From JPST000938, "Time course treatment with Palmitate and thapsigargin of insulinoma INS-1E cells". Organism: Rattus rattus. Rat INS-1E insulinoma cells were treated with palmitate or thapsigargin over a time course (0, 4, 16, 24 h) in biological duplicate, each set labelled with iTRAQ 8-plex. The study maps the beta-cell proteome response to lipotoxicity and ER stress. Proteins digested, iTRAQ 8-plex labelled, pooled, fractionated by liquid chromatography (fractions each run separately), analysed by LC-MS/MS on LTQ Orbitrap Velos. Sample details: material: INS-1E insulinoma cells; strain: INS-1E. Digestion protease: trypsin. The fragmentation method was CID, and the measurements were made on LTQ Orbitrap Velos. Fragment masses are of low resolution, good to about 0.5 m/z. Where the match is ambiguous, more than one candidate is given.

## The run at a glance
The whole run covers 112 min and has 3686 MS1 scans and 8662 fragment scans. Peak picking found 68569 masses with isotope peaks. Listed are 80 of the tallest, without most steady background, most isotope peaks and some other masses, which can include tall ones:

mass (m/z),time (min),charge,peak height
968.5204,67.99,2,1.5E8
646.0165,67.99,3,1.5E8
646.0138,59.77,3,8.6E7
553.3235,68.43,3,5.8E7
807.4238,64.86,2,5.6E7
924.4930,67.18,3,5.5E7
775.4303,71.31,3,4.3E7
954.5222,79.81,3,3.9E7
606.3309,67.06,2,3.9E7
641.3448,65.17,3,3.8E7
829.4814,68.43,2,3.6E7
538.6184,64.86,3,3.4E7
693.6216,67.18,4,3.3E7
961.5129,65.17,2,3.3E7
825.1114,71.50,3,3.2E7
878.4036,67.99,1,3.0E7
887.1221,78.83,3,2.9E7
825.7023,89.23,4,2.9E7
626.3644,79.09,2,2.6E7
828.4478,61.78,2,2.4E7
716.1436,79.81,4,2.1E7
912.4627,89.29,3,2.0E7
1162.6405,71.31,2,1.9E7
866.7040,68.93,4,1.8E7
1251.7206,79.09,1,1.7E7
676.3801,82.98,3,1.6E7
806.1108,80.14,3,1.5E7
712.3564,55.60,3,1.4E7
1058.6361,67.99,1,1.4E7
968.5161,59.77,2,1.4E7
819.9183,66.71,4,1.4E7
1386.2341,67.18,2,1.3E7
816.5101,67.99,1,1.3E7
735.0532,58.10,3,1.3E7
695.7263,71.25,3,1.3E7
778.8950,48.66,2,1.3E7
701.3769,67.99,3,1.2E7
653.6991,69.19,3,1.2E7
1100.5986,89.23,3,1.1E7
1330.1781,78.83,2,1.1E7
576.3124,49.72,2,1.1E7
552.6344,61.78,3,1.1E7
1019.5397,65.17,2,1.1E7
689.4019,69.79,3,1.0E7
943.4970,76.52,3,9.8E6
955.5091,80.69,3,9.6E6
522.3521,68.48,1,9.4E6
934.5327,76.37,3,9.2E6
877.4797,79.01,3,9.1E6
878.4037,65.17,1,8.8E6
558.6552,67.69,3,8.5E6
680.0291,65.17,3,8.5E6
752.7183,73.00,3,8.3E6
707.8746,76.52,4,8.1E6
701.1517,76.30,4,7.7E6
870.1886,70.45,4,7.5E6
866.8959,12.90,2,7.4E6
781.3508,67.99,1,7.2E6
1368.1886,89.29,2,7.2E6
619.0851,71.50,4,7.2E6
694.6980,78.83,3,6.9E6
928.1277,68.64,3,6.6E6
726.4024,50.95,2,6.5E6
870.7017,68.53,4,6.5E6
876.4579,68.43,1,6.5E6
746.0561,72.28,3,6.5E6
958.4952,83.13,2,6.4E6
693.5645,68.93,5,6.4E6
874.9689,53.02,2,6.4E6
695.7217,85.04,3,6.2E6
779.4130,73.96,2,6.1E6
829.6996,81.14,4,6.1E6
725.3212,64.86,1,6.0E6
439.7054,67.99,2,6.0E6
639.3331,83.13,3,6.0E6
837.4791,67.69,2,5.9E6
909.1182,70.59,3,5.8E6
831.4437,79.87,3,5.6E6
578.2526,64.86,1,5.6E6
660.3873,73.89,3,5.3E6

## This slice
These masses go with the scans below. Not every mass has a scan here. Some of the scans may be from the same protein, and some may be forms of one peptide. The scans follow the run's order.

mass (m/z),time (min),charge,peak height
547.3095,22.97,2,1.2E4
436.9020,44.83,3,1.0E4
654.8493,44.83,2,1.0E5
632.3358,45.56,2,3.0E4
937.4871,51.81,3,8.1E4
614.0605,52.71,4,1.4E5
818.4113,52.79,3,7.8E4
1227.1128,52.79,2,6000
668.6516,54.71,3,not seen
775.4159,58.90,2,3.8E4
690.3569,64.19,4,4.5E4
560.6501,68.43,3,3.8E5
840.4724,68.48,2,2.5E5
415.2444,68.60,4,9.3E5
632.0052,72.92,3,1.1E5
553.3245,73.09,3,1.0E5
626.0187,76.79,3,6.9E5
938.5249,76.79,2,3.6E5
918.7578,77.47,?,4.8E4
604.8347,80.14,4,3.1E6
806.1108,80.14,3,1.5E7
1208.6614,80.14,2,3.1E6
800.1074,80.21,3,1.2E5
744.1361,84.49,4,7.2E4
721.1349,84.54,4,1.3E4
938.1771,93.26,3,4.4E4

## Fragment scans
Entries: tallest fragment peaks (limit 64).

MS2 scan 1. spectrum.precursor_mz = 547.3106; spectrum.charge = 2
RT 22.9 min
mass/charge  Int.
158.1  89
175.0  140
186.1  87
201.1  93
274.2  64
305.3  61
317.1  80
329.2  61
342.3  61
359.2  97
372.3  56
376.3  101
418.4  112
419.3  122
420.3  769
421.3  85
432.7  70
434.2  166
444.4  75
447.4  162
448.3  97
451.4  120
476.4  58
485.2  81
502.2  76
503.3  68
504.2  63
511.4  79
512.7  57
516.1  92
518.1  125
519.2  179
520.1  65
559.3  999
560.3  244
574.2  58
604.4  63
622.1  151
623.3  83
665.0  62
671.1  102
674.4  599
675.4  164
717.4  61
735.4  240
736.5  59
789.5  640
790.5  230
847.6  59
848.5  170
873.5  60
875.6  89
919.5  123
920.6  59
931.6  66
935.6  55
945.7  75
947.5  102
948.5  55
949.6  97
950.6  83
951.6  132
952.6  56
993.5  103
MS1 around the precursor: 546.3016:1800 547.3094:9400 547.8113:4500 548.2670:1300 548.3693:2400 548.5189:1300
Peptide candidates:
1) (+304.21)-DDSIIAR | 95%
From: Ifi47 protein (Ifi47, Q6NYB8, Rattus norvegicus)
Fragment ions:
mz,ion
158.1,y1-NH3
175.0,y1
342.3,y3-NH3
359.2,y3
420.3,b1
421.3,b1 13C
559.3,y5
560.3,y5 13C
604.4,b3-H2O
674.4,y6
675.4,y6 13C
717.4,b4-H2O
735.4,b4
736.5,b4 13C
848.5,b5
919.5,b6
920.6,b6 13C

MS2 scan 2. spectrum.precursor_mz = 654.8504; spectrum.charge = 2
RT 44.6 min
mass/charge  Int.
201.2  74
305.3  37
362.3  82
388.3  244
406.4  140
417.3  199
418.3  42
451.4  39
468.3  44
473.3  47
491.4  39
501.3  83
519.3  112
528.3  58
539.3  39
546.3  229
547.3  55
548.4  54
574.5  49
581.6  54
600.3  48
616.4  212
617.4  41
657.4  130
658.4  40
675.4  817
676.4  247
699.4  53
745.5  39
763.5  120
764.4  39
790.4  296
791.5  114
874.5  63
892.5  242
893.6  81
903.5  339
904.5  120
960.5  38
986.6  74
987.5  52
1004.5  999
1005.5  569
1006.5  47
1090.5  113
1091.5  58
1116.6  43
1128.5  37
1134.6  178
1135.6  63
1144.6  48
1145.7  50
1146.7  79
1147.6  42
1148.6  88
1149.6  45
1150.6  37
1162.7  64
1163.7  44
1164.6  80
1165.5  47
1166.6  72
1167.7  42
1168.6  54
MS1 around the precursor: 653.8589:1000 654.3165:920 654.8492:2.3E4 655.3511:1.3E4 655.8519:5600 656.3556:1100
Peptide candidates:
1) (+304.21)-TIDEELER | 99%
From: Thioredoxin-related transmembrane protein 2 (Tmx2, Q5XIK2, Rattus norvegicus)
Fragment ions:
mz,ion
406.4,b1
417.3,y3
418.3,y3 13C
491.4,a2
501.3,b2-H2O
519.3,b2
528.3,y4-H2O
546.3,y4
547.3,y4 13C
616.4,b3-H2O
657.4,y5-H2O
658.4,y5-H2O 13C
675.4,y5
676.4,y5 13C
745.5,b4-H2O
763.5,b4
764.4,b4 13C
790.4,y6
791.5,y6 13C
874.5,b5-H2O
892.5,b5
893.6,b5 13C
903.5,y7
904.5,y7 13C
1116.6,b7-H2O
1134.6,b7
1135.6,b7 13C

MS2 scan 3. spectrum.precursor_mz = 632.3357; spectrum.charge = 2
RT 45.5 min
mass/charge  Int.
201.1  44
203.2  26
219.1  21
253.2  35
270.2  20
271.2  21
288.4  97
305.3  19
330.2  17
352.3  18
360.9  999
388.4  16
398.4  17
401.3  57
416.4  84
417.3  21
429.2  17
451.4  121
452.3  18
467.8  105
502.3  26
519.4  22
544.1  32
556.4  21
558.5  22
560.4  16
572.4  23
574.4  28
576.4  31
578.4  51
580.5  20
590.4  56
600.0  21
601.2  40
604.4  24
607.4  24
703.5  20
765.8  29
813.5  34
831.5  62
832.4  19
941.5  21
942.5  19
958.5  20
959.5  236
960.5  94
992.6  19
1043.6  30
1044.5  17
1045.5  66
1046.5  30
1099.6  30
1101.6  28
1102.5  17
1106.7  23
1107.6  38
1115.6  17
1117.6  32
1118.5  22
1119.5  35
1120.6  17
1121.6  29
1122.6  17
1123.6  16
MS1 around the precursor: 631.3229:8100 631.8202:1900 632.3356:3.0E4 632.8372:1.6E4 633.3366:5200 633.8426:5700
Peptide candidates: unidentified

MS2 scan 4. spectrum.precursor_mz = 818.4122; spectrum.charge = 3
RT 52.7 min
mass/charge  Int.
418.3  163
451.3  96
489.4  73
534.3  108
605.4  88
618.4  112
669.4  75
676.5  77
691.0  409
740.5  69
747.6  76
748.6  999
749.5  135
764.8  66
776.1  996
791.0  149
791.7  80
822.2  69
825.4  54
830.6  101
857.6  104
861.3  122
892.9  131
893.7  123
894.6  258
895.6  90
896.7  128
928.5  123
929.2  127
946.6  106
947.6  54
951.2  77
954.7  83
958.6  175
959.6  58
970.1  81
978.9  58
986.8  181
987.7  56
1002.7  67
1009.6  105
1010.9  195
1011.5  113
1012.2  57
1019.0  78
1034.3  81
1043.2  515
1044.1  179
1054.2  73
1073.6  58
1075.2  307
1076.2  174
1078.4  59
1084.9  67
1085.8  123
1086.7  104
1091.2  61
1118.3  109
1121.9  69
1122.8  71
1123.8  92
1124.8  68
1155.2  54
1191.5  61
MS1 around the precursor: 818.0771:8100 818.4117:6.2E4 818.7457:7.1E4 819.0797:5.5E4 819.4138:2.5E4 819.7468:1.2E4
Peptide candidates:
1) (+304.21)-LAEQAERYDDM(+15.99)AAAM(+15.99)K(+304.21) | 98%
From: 14-3-3 protein beta/alpha (Ywhab, P35213, Rattus norvegicus) (or a close relative)
Fragment ions:
mz,ion
418.3,b1
451.3,y1
489.4,b2
618.4,b3
669.4,y3
676.5,y9++
691.0,b9++
740.5,y4
748.6,b10++
822.2,b11++
857.6,b12++
892.9,b13++
928.5,b14++ or b6-H2O
946.6,b6
947.6,b6 13C
958.6,y6
959.6,y6 13C
1009.6,y15-H2O++
1073.6,y7

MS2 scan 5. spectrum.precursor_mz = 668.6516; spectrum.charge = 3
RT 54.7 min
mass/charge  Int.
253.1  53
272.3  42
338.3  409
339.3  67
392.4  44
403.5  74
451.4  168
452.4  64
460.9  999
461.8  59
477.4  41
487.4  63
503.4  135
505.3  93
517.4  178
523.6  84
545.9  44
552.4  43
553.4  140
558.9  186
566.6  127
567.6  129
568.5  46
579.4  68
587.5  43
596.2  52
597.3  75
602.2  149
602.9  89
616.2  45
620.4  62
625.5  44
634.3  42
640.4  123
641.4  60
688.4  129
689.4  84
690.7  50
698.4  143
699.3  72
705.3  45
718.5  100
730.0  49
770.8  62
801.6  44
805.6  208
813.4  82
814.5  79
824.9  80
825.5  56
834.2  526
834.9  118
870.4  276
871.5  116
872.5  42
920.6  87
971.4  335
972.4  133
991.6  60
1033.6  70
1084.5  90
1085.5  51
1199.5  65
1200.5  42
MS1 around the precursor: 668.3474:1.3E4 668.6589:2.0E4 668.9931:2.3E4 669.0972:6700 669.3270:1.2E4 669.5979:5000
Peptide candidates:
1) (+304.21)-SLYHDITGDTSGDYR | 90%
From: Annexin (Anxa11, F7FLB7, Rattus norvegicus)
Fragment ions:
mz,ion
338.3,y2
392.4,b1
403.5,b4++
460.9,b5++
487.4,b2-H2O
505.3,b2
517.4,b6++
558.9,b7-H2O++
579.4,y5-H2O
597.3,y5
640.4,a3
698.4,y6
699.3,y6 13C
805.6,b4
813.4,y7
824.9,b13-H2O++
834.2,b13++
870.4,y8
871.5,y8 13C
920.6,b5
971.4,y9
972.4,y9 13C
1033.6,b6
1084.5,y10
1085.5,y10 13C
1199.5,y11
1200.5,y11 13C

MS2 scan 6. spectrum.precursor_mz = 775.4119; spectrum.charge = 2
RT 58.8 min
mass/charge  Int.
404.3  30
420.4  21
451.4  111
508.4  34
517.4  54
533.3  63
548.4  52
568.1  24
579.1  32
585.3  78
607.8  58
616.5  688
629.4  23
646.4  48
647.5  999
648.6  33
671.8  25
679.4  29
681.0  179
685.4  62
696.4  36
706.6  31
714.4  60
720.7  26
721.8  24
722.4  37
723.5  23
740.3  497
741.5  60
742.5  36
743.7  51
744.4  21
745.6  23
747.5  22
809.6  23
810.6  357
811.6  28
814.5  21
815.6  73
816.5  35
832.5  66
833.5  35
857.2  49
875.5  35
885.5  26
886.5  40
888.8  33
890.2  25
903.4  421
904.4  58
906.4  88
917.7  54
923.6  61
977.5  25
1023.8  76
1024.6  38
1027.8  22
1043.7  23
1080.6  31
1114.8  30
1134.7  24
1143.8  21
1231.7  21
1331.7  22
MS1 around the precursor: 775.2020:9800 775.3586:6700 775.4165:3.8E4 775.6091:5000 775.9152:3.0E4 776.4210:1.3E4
Peptide candidates:
1) (+42.01)-M(+15.99)EPPNLYPVK(+304.21) | 98%
From: Desumoylating isopeptidase 1 (Desi1, Q4KM30, Rattus norvegicus)
Fragment ions:
mz,ion
451.4,y1
616.5,y8++
647.5,y3
648.6,y3 13C
681.0,y9++
722.4,b6-H2O
740.3,b6
741.5,b6 13C
810.6,y4
811.6,y4 13C
875.5,a7
885.5,b7-H2O
886.5,b7-NH3
903.4,b7
904.4,b7 13C
923.6,y5
1134.7,y7
1231.7,y8

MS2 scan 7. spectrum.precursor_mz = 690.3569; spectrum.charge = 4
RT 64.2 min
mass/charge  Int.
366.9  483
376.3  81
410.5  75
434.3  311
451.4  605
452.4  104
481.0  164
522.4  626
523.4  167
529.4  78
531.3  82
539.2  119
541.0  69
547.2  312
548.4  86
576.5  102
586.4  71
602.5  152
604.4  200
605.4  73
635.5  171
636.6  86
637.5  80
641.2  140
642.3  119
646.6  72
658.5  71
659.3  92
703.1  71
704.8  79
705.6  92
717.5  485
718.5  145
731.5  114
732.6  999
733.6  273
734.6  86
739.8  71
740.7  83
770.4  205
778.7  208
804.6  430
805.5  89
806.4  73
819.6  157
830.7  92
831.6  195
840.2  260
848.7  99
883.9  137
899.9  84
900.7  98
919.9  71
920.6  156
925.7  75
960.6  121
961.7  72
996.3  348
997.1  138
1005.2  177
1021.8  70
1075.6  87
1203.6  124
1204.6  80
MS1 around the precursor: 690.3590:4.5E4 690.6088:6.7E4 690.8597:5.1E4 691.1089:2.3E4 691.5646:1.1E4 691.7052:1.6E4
Peptide candidates:
1) (+304.21)-EIGINEDQFQEAC(+57.02)TSPLAK(+304.21) | 99%
From: Cilia- and flagella-associated protein 36 (Cfap36, Q4V8E4, Rattus norvegicus)
Fragment ions:
mz,ion
366.9,y4++
410.5,y5++
434.3,b1
451.4,y1
452.4,y1 13C
522.4,y2
523.4,y2 13C
529.4,b2-H2O
541.0,y7++
576.5,y8++ or a3
586.4,b3-H2O
604.4,b3
605.4,b3 13C
635.5,y3
636.6,y3 13C
641.2,y9++
717.5,b4
718.5,b4 13C
732.6,y4
733.6,y4 13C
778.7,y11++
804.6,b11++
819.6,y5
831.6,b5
840.2,b12++
919.9,b13++
920.6,y6
960.6,b6
1005.2,b15-H2O++
1021.8,y15++
1075.6,b7
1203.6,b8
1204.6,b8 13C

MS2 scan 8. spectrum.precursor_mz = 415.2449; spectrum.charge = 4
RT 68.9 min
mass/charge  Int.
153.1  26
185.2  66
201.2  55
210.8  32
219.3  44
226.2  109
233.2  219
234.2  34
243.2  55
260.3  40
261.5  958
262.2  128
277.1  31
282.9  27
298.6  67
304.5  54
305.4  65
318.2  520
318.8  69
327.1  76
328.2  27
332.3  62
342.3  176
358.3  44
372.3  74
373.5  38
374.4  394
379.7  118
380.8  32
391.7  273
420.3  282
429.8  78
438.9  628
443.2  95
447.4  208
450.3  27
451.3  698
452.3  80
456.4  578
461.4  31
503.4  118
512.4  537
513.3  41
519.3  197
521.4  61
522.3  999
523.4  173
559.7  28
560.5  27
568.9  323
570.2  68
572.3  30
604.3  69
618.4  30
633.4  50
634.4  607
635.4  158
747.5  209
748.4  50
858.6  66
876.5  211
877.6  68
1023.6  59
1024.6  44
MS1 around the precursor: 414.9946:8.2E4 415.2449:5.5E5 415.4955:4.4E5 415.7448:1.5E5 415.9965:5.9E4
Peptide candidates:
1) (+304.21)-DVDLEFLAK(+304.21) | 99%
From: Transitional endoplasmic reticulum ATPase (Vcp, P46462, Rattus norvegicus)
Fragment ions:
mz,ion
226.2,y1++
374.4,b4++
391.7,y4++
420.3,b1
438.9,b5++
447.4,y5-H2O++
451.3,y1
452.3,y1 13C
456.4,y5++
503.4,b6-H2O++
512.4,b6++
519.3,b2
522.3,y2
523.4,y2 13C
568.9,b7++
634.4,b3
747.5,b4
748.4,b4 13C
876.5,b5
877.6,b5 13C
1023.6,b6

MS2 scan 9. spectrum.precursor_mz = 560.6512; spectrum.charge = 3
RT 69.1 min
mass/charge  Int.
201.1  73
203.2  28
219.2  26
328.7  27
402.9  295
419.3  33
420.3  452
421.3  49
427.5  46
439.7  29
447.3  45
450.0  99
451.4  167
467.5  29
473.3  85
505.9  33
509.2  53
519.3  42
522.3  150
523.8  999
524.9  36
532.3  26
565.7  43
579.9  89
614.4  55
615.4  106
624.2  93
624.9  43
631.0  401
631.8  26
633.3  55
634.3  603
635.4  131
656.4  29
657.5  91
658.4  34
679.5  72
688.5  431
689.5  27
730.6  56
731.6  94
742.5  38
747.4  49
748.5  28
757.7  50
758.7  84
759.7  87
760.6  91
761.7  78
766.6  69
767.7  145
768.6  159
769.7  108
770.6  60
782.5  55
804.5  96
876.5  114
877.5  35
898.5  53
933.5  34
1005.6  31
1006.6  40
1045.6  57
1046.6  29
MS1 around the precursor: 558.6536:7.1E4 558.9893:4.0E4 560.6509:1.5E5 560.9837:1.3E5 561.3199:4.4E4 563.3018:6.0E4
Against scan 8, this peptide measures about 21.98 Da heavier. Shared peaks include scan 8's b1, b2, b3, b4, y1 and y2. Shifted by that mass, divided by the ion's charge: scan 8's b5 to 898.5, b5++ to 450.0, b6 to 1045.6, b7++ to 579.9, y5++ to 467.5.
Peptide candidates:
1) (+304.21)-DVDLEFLAK(+304.21) and a sodium ion in place of a proton (+21.982 Da), position not fixed by the fragments | 90%
From: Transitional endoplasmic reticulum ATPase (Vcp, P46462, Rattus norvegicus)
Fragment ions:
mz,ion
420.3,b1
421.3,b1 13C
450.0,b5++
451.4,y1
467.5,y5++
519.3,b2
522.3,y2
523.8,y6++
579.9,b7++
615.4,b8++
631.0,y8++
634.3,b3
635.4,y3
747.4,b4
748.5,b4 13C
782.5,y4
898.5,b5
933.5,y5
1045.6,b6

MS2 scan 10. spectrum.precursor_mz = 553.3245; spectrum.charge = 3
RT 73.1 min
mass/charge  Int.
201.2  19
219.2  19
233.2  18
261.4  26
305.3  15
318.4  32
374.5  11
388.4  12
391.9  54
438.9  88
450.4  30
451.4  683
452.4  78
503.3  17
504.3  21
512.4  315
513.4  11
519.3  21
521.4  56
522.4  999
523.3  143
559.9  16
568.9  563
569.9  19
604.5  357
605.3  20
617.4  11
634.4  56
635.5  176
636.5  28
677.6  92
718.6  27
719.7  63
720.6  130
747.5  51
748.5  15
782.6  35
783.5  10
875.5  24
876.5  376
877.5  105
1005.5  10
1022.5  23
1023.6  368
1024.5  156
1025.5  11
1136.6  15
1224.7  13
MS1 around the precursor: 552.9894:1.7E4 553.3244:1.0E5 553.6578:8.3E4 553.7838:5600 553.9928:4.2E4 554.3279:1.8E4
Same neutral mass as scan 8, in a different charge state, but 4 min later. The peaks in common include that scan's b5, b5++, b6, b6++, b7++, y1, y2 and y4++.
Peptide candidates:
1) (+304.21)-DVDLEFLAK(+304.21) | 99%
From: Transitional endoplasmic reticulum ATPase (Vcp, P46462, Rattus norvegicus)
Fragment ions:
mz,ion
318.4,y3++
391.9,y4++
438.9,b5++
451.4,y1
452.4,y1 13C
512.4,b6++
519.3,b2
522.4,y2
523.3,y2 13C
568.9,b7++
604.5,b8++
634.4,b3
635.5,y3
636.5,y3 13C
747.5,b4
748.5,b4 13C
782.6,y4
783.5,y4 13C
876.5,b5
877.5,b5 13C
1023.6,b6
1024.5,b6 13C
1136.6,b7

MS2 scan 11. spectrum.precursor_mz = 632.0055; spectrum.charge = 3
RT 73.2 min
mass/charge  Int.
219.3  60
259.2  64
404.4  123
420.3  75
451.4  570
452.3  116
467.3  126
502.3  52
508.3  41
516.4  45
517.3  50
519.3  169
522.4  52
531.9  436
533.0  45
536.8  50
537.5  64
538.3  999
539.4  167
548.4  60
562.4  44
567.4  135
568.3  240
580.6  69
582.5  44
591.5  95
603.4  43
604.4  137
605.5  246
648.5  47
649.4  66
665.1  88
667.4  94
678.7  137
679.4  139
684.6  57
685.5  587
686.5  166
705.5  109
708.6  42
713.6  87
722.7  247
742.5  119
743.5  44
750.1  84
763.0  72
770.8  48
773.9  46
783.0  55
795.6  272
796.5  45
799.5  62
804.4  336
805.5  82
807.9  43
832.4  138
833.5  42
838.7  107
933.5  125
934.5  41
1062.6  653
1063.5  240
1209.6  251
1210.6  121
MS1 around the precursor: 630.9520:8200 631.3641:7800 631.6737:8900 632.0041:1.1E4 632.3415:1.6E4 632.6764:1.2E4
Peptide candidates:
1) (+304.21)-VDEGVEEFFSK(+304.21) | 99%
From: Capping protein regulator and myosin 1 linker 2 (Carmil2, A0A8I6AF10, Rattus norvegicus)
Fragment ions:
mz,ion
404.4,b1
451.4,y1
452.3,y1 13C
467.3,b6++
519.3,b2
531.9,b7++
536.8,y6-H2O++
538.3,y2
539.4,y2 13C
605.5,b8++
648.5,b3
667.4,y3-H2O
678.7,b9++
685.5,y3
686.5,y3 13C
705.5,b4
713.6,b10-H2O++
722.7,b10++
804.4,b5
805.5,b5 13C
832.4,y4
833.5,y4 13C
933.5,b6
934.5,b6 13C
1062.6,b7
1063.5,b7 13C
1209.6,b8
1210.6,b8 13C

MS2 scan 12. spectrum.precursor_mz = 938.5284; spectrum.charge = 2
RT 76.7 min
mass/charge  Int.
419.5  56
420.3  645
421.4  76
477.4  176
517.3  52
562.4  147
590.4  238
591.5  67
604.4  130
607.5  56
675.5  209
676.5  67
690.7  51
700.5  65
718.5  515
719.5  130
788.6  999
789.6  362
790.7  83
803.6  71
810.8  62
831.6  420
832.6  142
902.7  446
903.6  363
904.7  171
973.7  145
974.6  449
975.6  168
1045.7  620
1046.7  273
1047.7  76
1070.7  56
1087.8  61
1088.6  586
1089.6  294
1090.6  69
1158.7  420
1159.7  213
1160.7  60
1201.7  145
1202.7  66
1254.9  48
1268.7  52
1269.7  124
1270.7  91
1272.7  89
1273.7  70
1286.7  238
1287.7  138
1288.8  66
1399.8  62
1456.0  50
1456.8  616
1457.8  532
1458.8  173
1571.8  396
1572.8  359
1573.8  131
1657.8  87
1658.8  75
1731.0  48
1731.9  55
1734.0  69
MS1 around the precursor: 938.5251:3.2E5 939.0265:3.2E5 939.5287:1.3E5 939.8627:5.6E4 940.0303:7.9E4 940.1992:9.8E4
Peptide candidates:
1) (+304.21)-DGLQLAADIASLQTR | 99%
From: Vacuolar ATPase assembly protein VMA22 (Ccdc115, F7FFC1, Rattus norvegicus)
Fragment ions:
mz,ion
420.3,b1
421.4,b1 13C
477.4,b2
517.3,y4
562.4,a3
590.4,b3
591.5,b3 13C
604.4,y5
675.5,y6
676.5,y6 13C
690.7,a4
718.5,b4
719.5,b4 13C
788.6,y7
789.6,y7 13C
803.6,a5
831.6,b5
832.6,b5 13C
902.7,b6
903.6,y8
904.7,y8 13C
973.7,b7
974.6,y9
975.6,y9 13C
1045.7,y10
1046.7,y10 13C
1070.7,b8-H2O
1088.6,b8
1089.6,b8 13C
1158.7,y11
1159.7,y11 13C
1201.7,b9
1202.7,b9 13C
1254.9,b10-H2O
1268.7,y12-H2O
1269.7,y12-NH3
1270.7,y12-NH3 13C
1272.7,b10
1273.7,b10 13C
1286.7,y12
1287.7,y12 13C
1399.8,y13
1456.0,b12-NH3
1456.8,y14
1457.8,y14 13C

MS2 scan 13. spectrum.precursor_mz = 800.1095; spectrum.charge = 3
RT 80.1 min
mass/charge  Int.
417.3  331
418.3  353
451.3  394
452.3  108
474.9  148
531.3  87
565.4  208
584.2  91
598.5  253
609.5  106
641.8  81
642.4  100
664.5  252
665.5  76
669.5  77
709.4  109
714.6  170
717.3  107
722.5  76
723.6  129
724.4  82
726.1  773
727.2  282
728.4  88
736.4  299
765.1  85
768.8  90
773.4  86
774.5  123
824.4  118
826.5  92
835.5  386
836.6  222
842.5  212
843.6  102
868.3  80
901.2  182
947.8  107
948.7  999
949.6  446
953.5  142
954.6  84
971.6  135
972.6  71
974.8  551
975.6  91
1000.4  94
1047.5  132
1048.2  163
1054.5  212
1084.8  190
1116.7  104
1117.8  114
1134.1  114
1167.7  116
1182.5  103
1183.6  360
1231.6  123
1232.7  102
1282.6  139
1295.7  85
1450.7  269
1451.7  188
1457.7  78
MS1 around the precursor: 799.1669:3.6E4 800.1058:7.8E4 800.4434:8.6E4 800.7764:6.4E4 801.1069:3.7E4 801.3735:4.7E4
Peptide candidates:
1) (+304.21)-LFVGNLPADIT(-18.01)EDEFK(+304.21) | 80%
2) (+304.21)-LFVGNLPADITE(-18.01)DEFK(+304.21) | 10%
The doubt is over which residue is modified.
From: Splicing factor proline and glutamine rich (Sfpq, A0ABZ3NND6, Rattus norvegicus)
Fragment ions, assuming the first:
mz,ion
418.3,b1
451.3,y1
452.3,y1 13C
565.4,b2
598.5,y2
641.8,y8++
664.5,b3
665.5,b3 13C
709.4,y3-H2O
714.6,b11++
726.1,y10++
835.5,b5
842.5,y4
843.6,y4 13C
868.3,y13++
901.2,b14++
948.7,b6
949.6,b6 13C
953.5,y5-H2O
954.6,y5-H2O 13C
971.6,y5
972.6,y5 13C
974.8,b15++
1054.5,y6
1116.7,b8
1167.7,y7
1231.6,b9
1232.7,b9 13C
1282.6,y8
1450.7,y10
1451.7,y10 13C

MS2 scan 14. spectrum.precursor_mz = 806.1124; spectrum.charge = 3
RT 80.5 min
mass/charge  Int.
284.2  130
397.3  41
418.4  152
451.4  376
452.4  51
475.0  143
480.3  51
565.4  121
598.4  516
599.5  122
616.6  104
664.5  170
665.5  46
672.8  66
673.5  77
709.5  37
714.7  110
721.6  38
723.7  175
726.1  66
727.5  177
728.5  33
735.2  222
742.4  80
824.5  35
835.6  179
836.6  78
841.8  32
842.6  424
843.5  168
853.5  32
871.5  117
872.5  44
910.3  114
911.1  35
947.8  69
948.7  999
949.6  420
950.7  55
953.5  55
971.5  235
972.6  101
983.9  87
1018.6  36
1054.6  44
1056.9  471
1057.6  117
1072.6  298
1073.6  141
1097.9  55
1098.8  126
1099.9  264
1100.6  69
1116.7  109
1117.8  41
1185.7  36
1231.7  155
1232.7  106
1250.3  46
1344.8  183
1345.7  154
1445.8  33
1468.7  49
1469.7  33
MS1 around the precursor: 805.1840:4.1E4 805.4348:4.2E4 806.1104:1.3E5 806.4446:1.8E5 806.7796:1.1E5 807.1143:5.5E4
Peptide candidates:
1) (+304.21)-LFVGNLPADITEDEFK(+304.21) | 99%
From: Splicing factor proline and glutamine rich (Sfpq, A0ABZ3NND6, Rattus norvegicus)
Fragment ions:
mz,ion
418.4,b1
451.4,y1
452.4,y1 13C
475.0,b6++
565.4,b2
598.4,y2
599.5,y2 13C
616.6,b9++
664.5,b3
665.5,b3 13C
709.5,y3-H2O
714.7,b11-H2O++
721.6,b4
723.7,b11++
726.1,y10-H2O++
727.5,y3
728.5,y3 13C
735.2,y10++
824.5,y4-H2O
835.6,b5
842.6,y4
843.5,y4 13C
910.3,b14++
948.7,b6
949.6,b6 13C
953.5,y5-H2O
971.5,y5
972.6,y5 13C
983.9,b15++
1054.6,y6-H2O
1072.6,y6
1073.6,y6 13C
1098.8,b8-H2O
1116.7,b8
1117.8,b8 13C
1185.7,y7
1231.7,b9
1232.7,b9 13C
1344.8,b10
1345.7,b10 13C
1445.8,b11
1468.7,y10
1469.7,y10 13C

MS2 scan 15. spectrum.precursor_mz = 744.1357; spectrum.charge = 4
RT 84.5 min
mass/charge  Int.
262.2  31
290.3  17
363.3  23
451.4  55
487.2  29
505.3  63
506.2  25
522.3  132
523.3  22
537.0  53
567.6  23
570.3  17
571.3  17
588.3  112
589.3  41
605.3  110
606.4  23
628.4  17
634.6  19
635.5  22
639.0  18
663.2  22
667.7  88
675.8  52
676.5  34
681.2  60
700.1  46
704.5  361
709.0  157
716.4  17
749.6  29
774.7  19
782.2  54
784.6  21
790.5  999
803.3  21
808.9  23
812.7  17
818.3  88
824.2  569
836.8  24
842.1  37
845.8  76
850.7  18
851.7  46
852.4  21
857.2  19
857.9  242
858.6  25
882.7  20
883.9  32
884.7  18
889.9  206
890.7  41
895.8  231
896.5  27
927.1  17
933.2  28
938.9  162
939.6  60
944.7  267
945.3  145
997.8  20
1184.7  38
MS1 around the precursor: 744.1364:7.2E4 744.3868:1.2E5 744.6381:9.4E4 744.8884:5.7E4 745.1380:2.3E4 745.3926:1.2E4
Peptide candidates: no peptide assigned

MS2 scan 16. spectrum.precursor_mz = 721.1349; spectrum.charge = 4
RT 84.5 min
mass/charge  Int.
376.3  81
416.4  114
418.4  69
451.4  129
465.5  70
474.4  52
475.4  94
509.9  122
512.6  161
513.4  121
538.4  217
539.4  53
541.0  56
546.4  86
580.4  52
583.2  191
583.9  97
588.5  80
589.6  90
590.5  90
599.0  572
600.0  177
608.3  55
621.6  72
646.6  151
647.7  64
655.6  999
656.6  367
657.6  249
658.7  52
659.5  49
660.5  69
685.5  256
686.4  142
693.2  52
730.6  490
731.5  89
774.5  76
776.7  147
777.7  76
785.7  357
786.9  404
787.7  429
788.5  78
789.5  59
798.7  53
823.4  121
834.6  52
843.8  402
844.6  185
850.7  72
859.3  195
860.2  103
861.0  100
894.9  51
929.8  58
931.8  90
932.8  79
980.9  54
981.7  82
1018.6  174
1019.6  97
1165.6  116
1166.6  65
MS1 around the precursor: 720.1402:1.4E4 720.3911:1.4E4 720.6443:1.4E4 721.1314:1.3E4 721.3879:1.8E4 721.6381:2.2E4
Peptide candidates:
1) (+304.21)-AVANETGAFFFLIN(+0.98)GPEIM(+15.99)SK(+304.21) | 95%
From: Transitional endoplasmic reticulum ATPase (Vcp, P46462, Rattus norvegicus)
Fragment ions:
mz,ion
376.3,b1
451.4,y1
475.4,b2
538.4,y2
539.4,y2 13C
546.4,b3
599.0,y8++
655.6,y9++
660.5,b4
685.5,y3
686.4,y3 13C
730.6,b11++
785.7,y11++
786.9,b12++
789.5,b5
834.6,b13-H2O++
843.8,b13++
859.3,y12++
929.8,b15++
1018.6,b8
1019.6,b8 13C
1165.6,b9
1166.6,b9 13C

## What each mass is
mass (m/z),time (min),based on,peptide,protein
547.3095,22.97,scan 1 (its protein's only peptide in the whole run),(+304.21)-DDSIIAR,Ifi47 (rests on one peptide)
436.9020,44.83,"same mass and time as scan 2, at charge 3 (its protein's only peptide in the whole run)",(+304.21)-TIDEELER,Tmx2 (rests on one peptide)
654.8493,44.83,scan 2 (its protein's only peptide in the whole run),(+304.21)-TIDEELER,Tmx2 (rests on one peptide)
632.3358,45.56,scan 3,unknown,-
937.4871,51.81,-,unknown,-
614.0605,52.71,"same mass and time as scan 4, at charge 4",(+304.21)-LAEQAERYDDM(+15.99)AAAM(+15.99)K(+304.21),Ywhab (or a close relative)
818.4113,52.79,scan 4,(+304.21)-LAEQAERYDDM(+15.99)AAAM(+15.99)K(+304.21),Ywhab (or a close relative)
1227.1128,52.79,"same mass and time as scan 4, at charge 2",(+304.21)-LAEQAERYDDM(+15.99)AAAM(+15.99)K(+304.21),Ywhab (or a close relative)
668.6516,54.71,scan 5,(+304.21)-SLYHDITGDTSGDYR,Anxa11
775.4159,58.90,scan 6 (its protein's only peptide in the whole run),(+42.01)-M(+15.99)EPPNLYPVK(+304.21),Desi1 (rests on one peptide)
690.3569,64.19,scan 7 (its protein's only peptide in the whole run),(+304.21)-EIGINEDQFQEAC(+57.02)TSPLAK(+304.21),Cfap36 (rests on one peptide)
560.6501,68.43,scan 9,"(+304.21)-DVDLEFLAK(+304.21), carrying a sodium ion in place of a proton (+21.982 Da) at an undetermined site",Vcp
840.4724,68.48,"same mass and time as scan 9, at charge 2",(+304.21)-DVDLEFLAK(+304.21) with a sodium ion in place of a proton (+21.982 Da) (unlocalised),Vcp
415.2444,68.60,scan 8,(+304.21)-DVDLEFLAK(+304.21),Vcp
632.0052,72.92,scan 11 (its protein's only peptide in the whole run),(+304.21)-VDEGVEEFFSK(+304.21),Carmil2 (rests on one peptide)
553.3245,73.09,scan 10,(+304.21)-DVDLEFLAK(+304.21),Vcp
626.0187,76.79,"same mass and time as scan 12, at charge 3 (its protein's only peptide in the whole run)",(+304.21)-DGLQLAADIASLQTR,Ccdc115 (rests on one peptide)
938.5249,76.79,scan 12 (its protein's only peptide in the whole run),(+304.21)-DGLQLAADIASLQTR,Ccdc115 (rests on one peptide)
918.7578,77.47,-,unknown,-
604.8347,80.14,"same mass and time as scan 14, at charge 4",(+304.21)-LFVGNLPADITEDEFK(+304.21),Sfpq
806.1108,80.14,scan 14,(+304.21)-LFVGNLPADITEDEFK(+304.21),Sfpq
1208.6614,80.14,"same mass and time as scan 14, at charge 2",(+304.21)-LFVGNLPADITEDEFK(+304.21),Sfpq
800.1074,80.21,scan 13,(+304.21)-LFVGNLPADIT(-18.01)EDEFK(+304.21) (site uncertain),Sfpq
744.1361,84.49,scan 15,unknown,-
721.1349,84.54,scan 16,(+304.21)-AVANETGAFFFLIN(+0.98)GPEIM(+15.99)SK(+304.21),Vcp
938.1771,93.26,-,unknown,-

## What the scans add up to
- Scans 8, 9, 10 and 16: 2 peptides of Transitional endoplasmic reticulum ATPase (Vcp, P46462, Rattus norvegicus). These scans cover residues 257-277 and 669-677 of its 806 residues.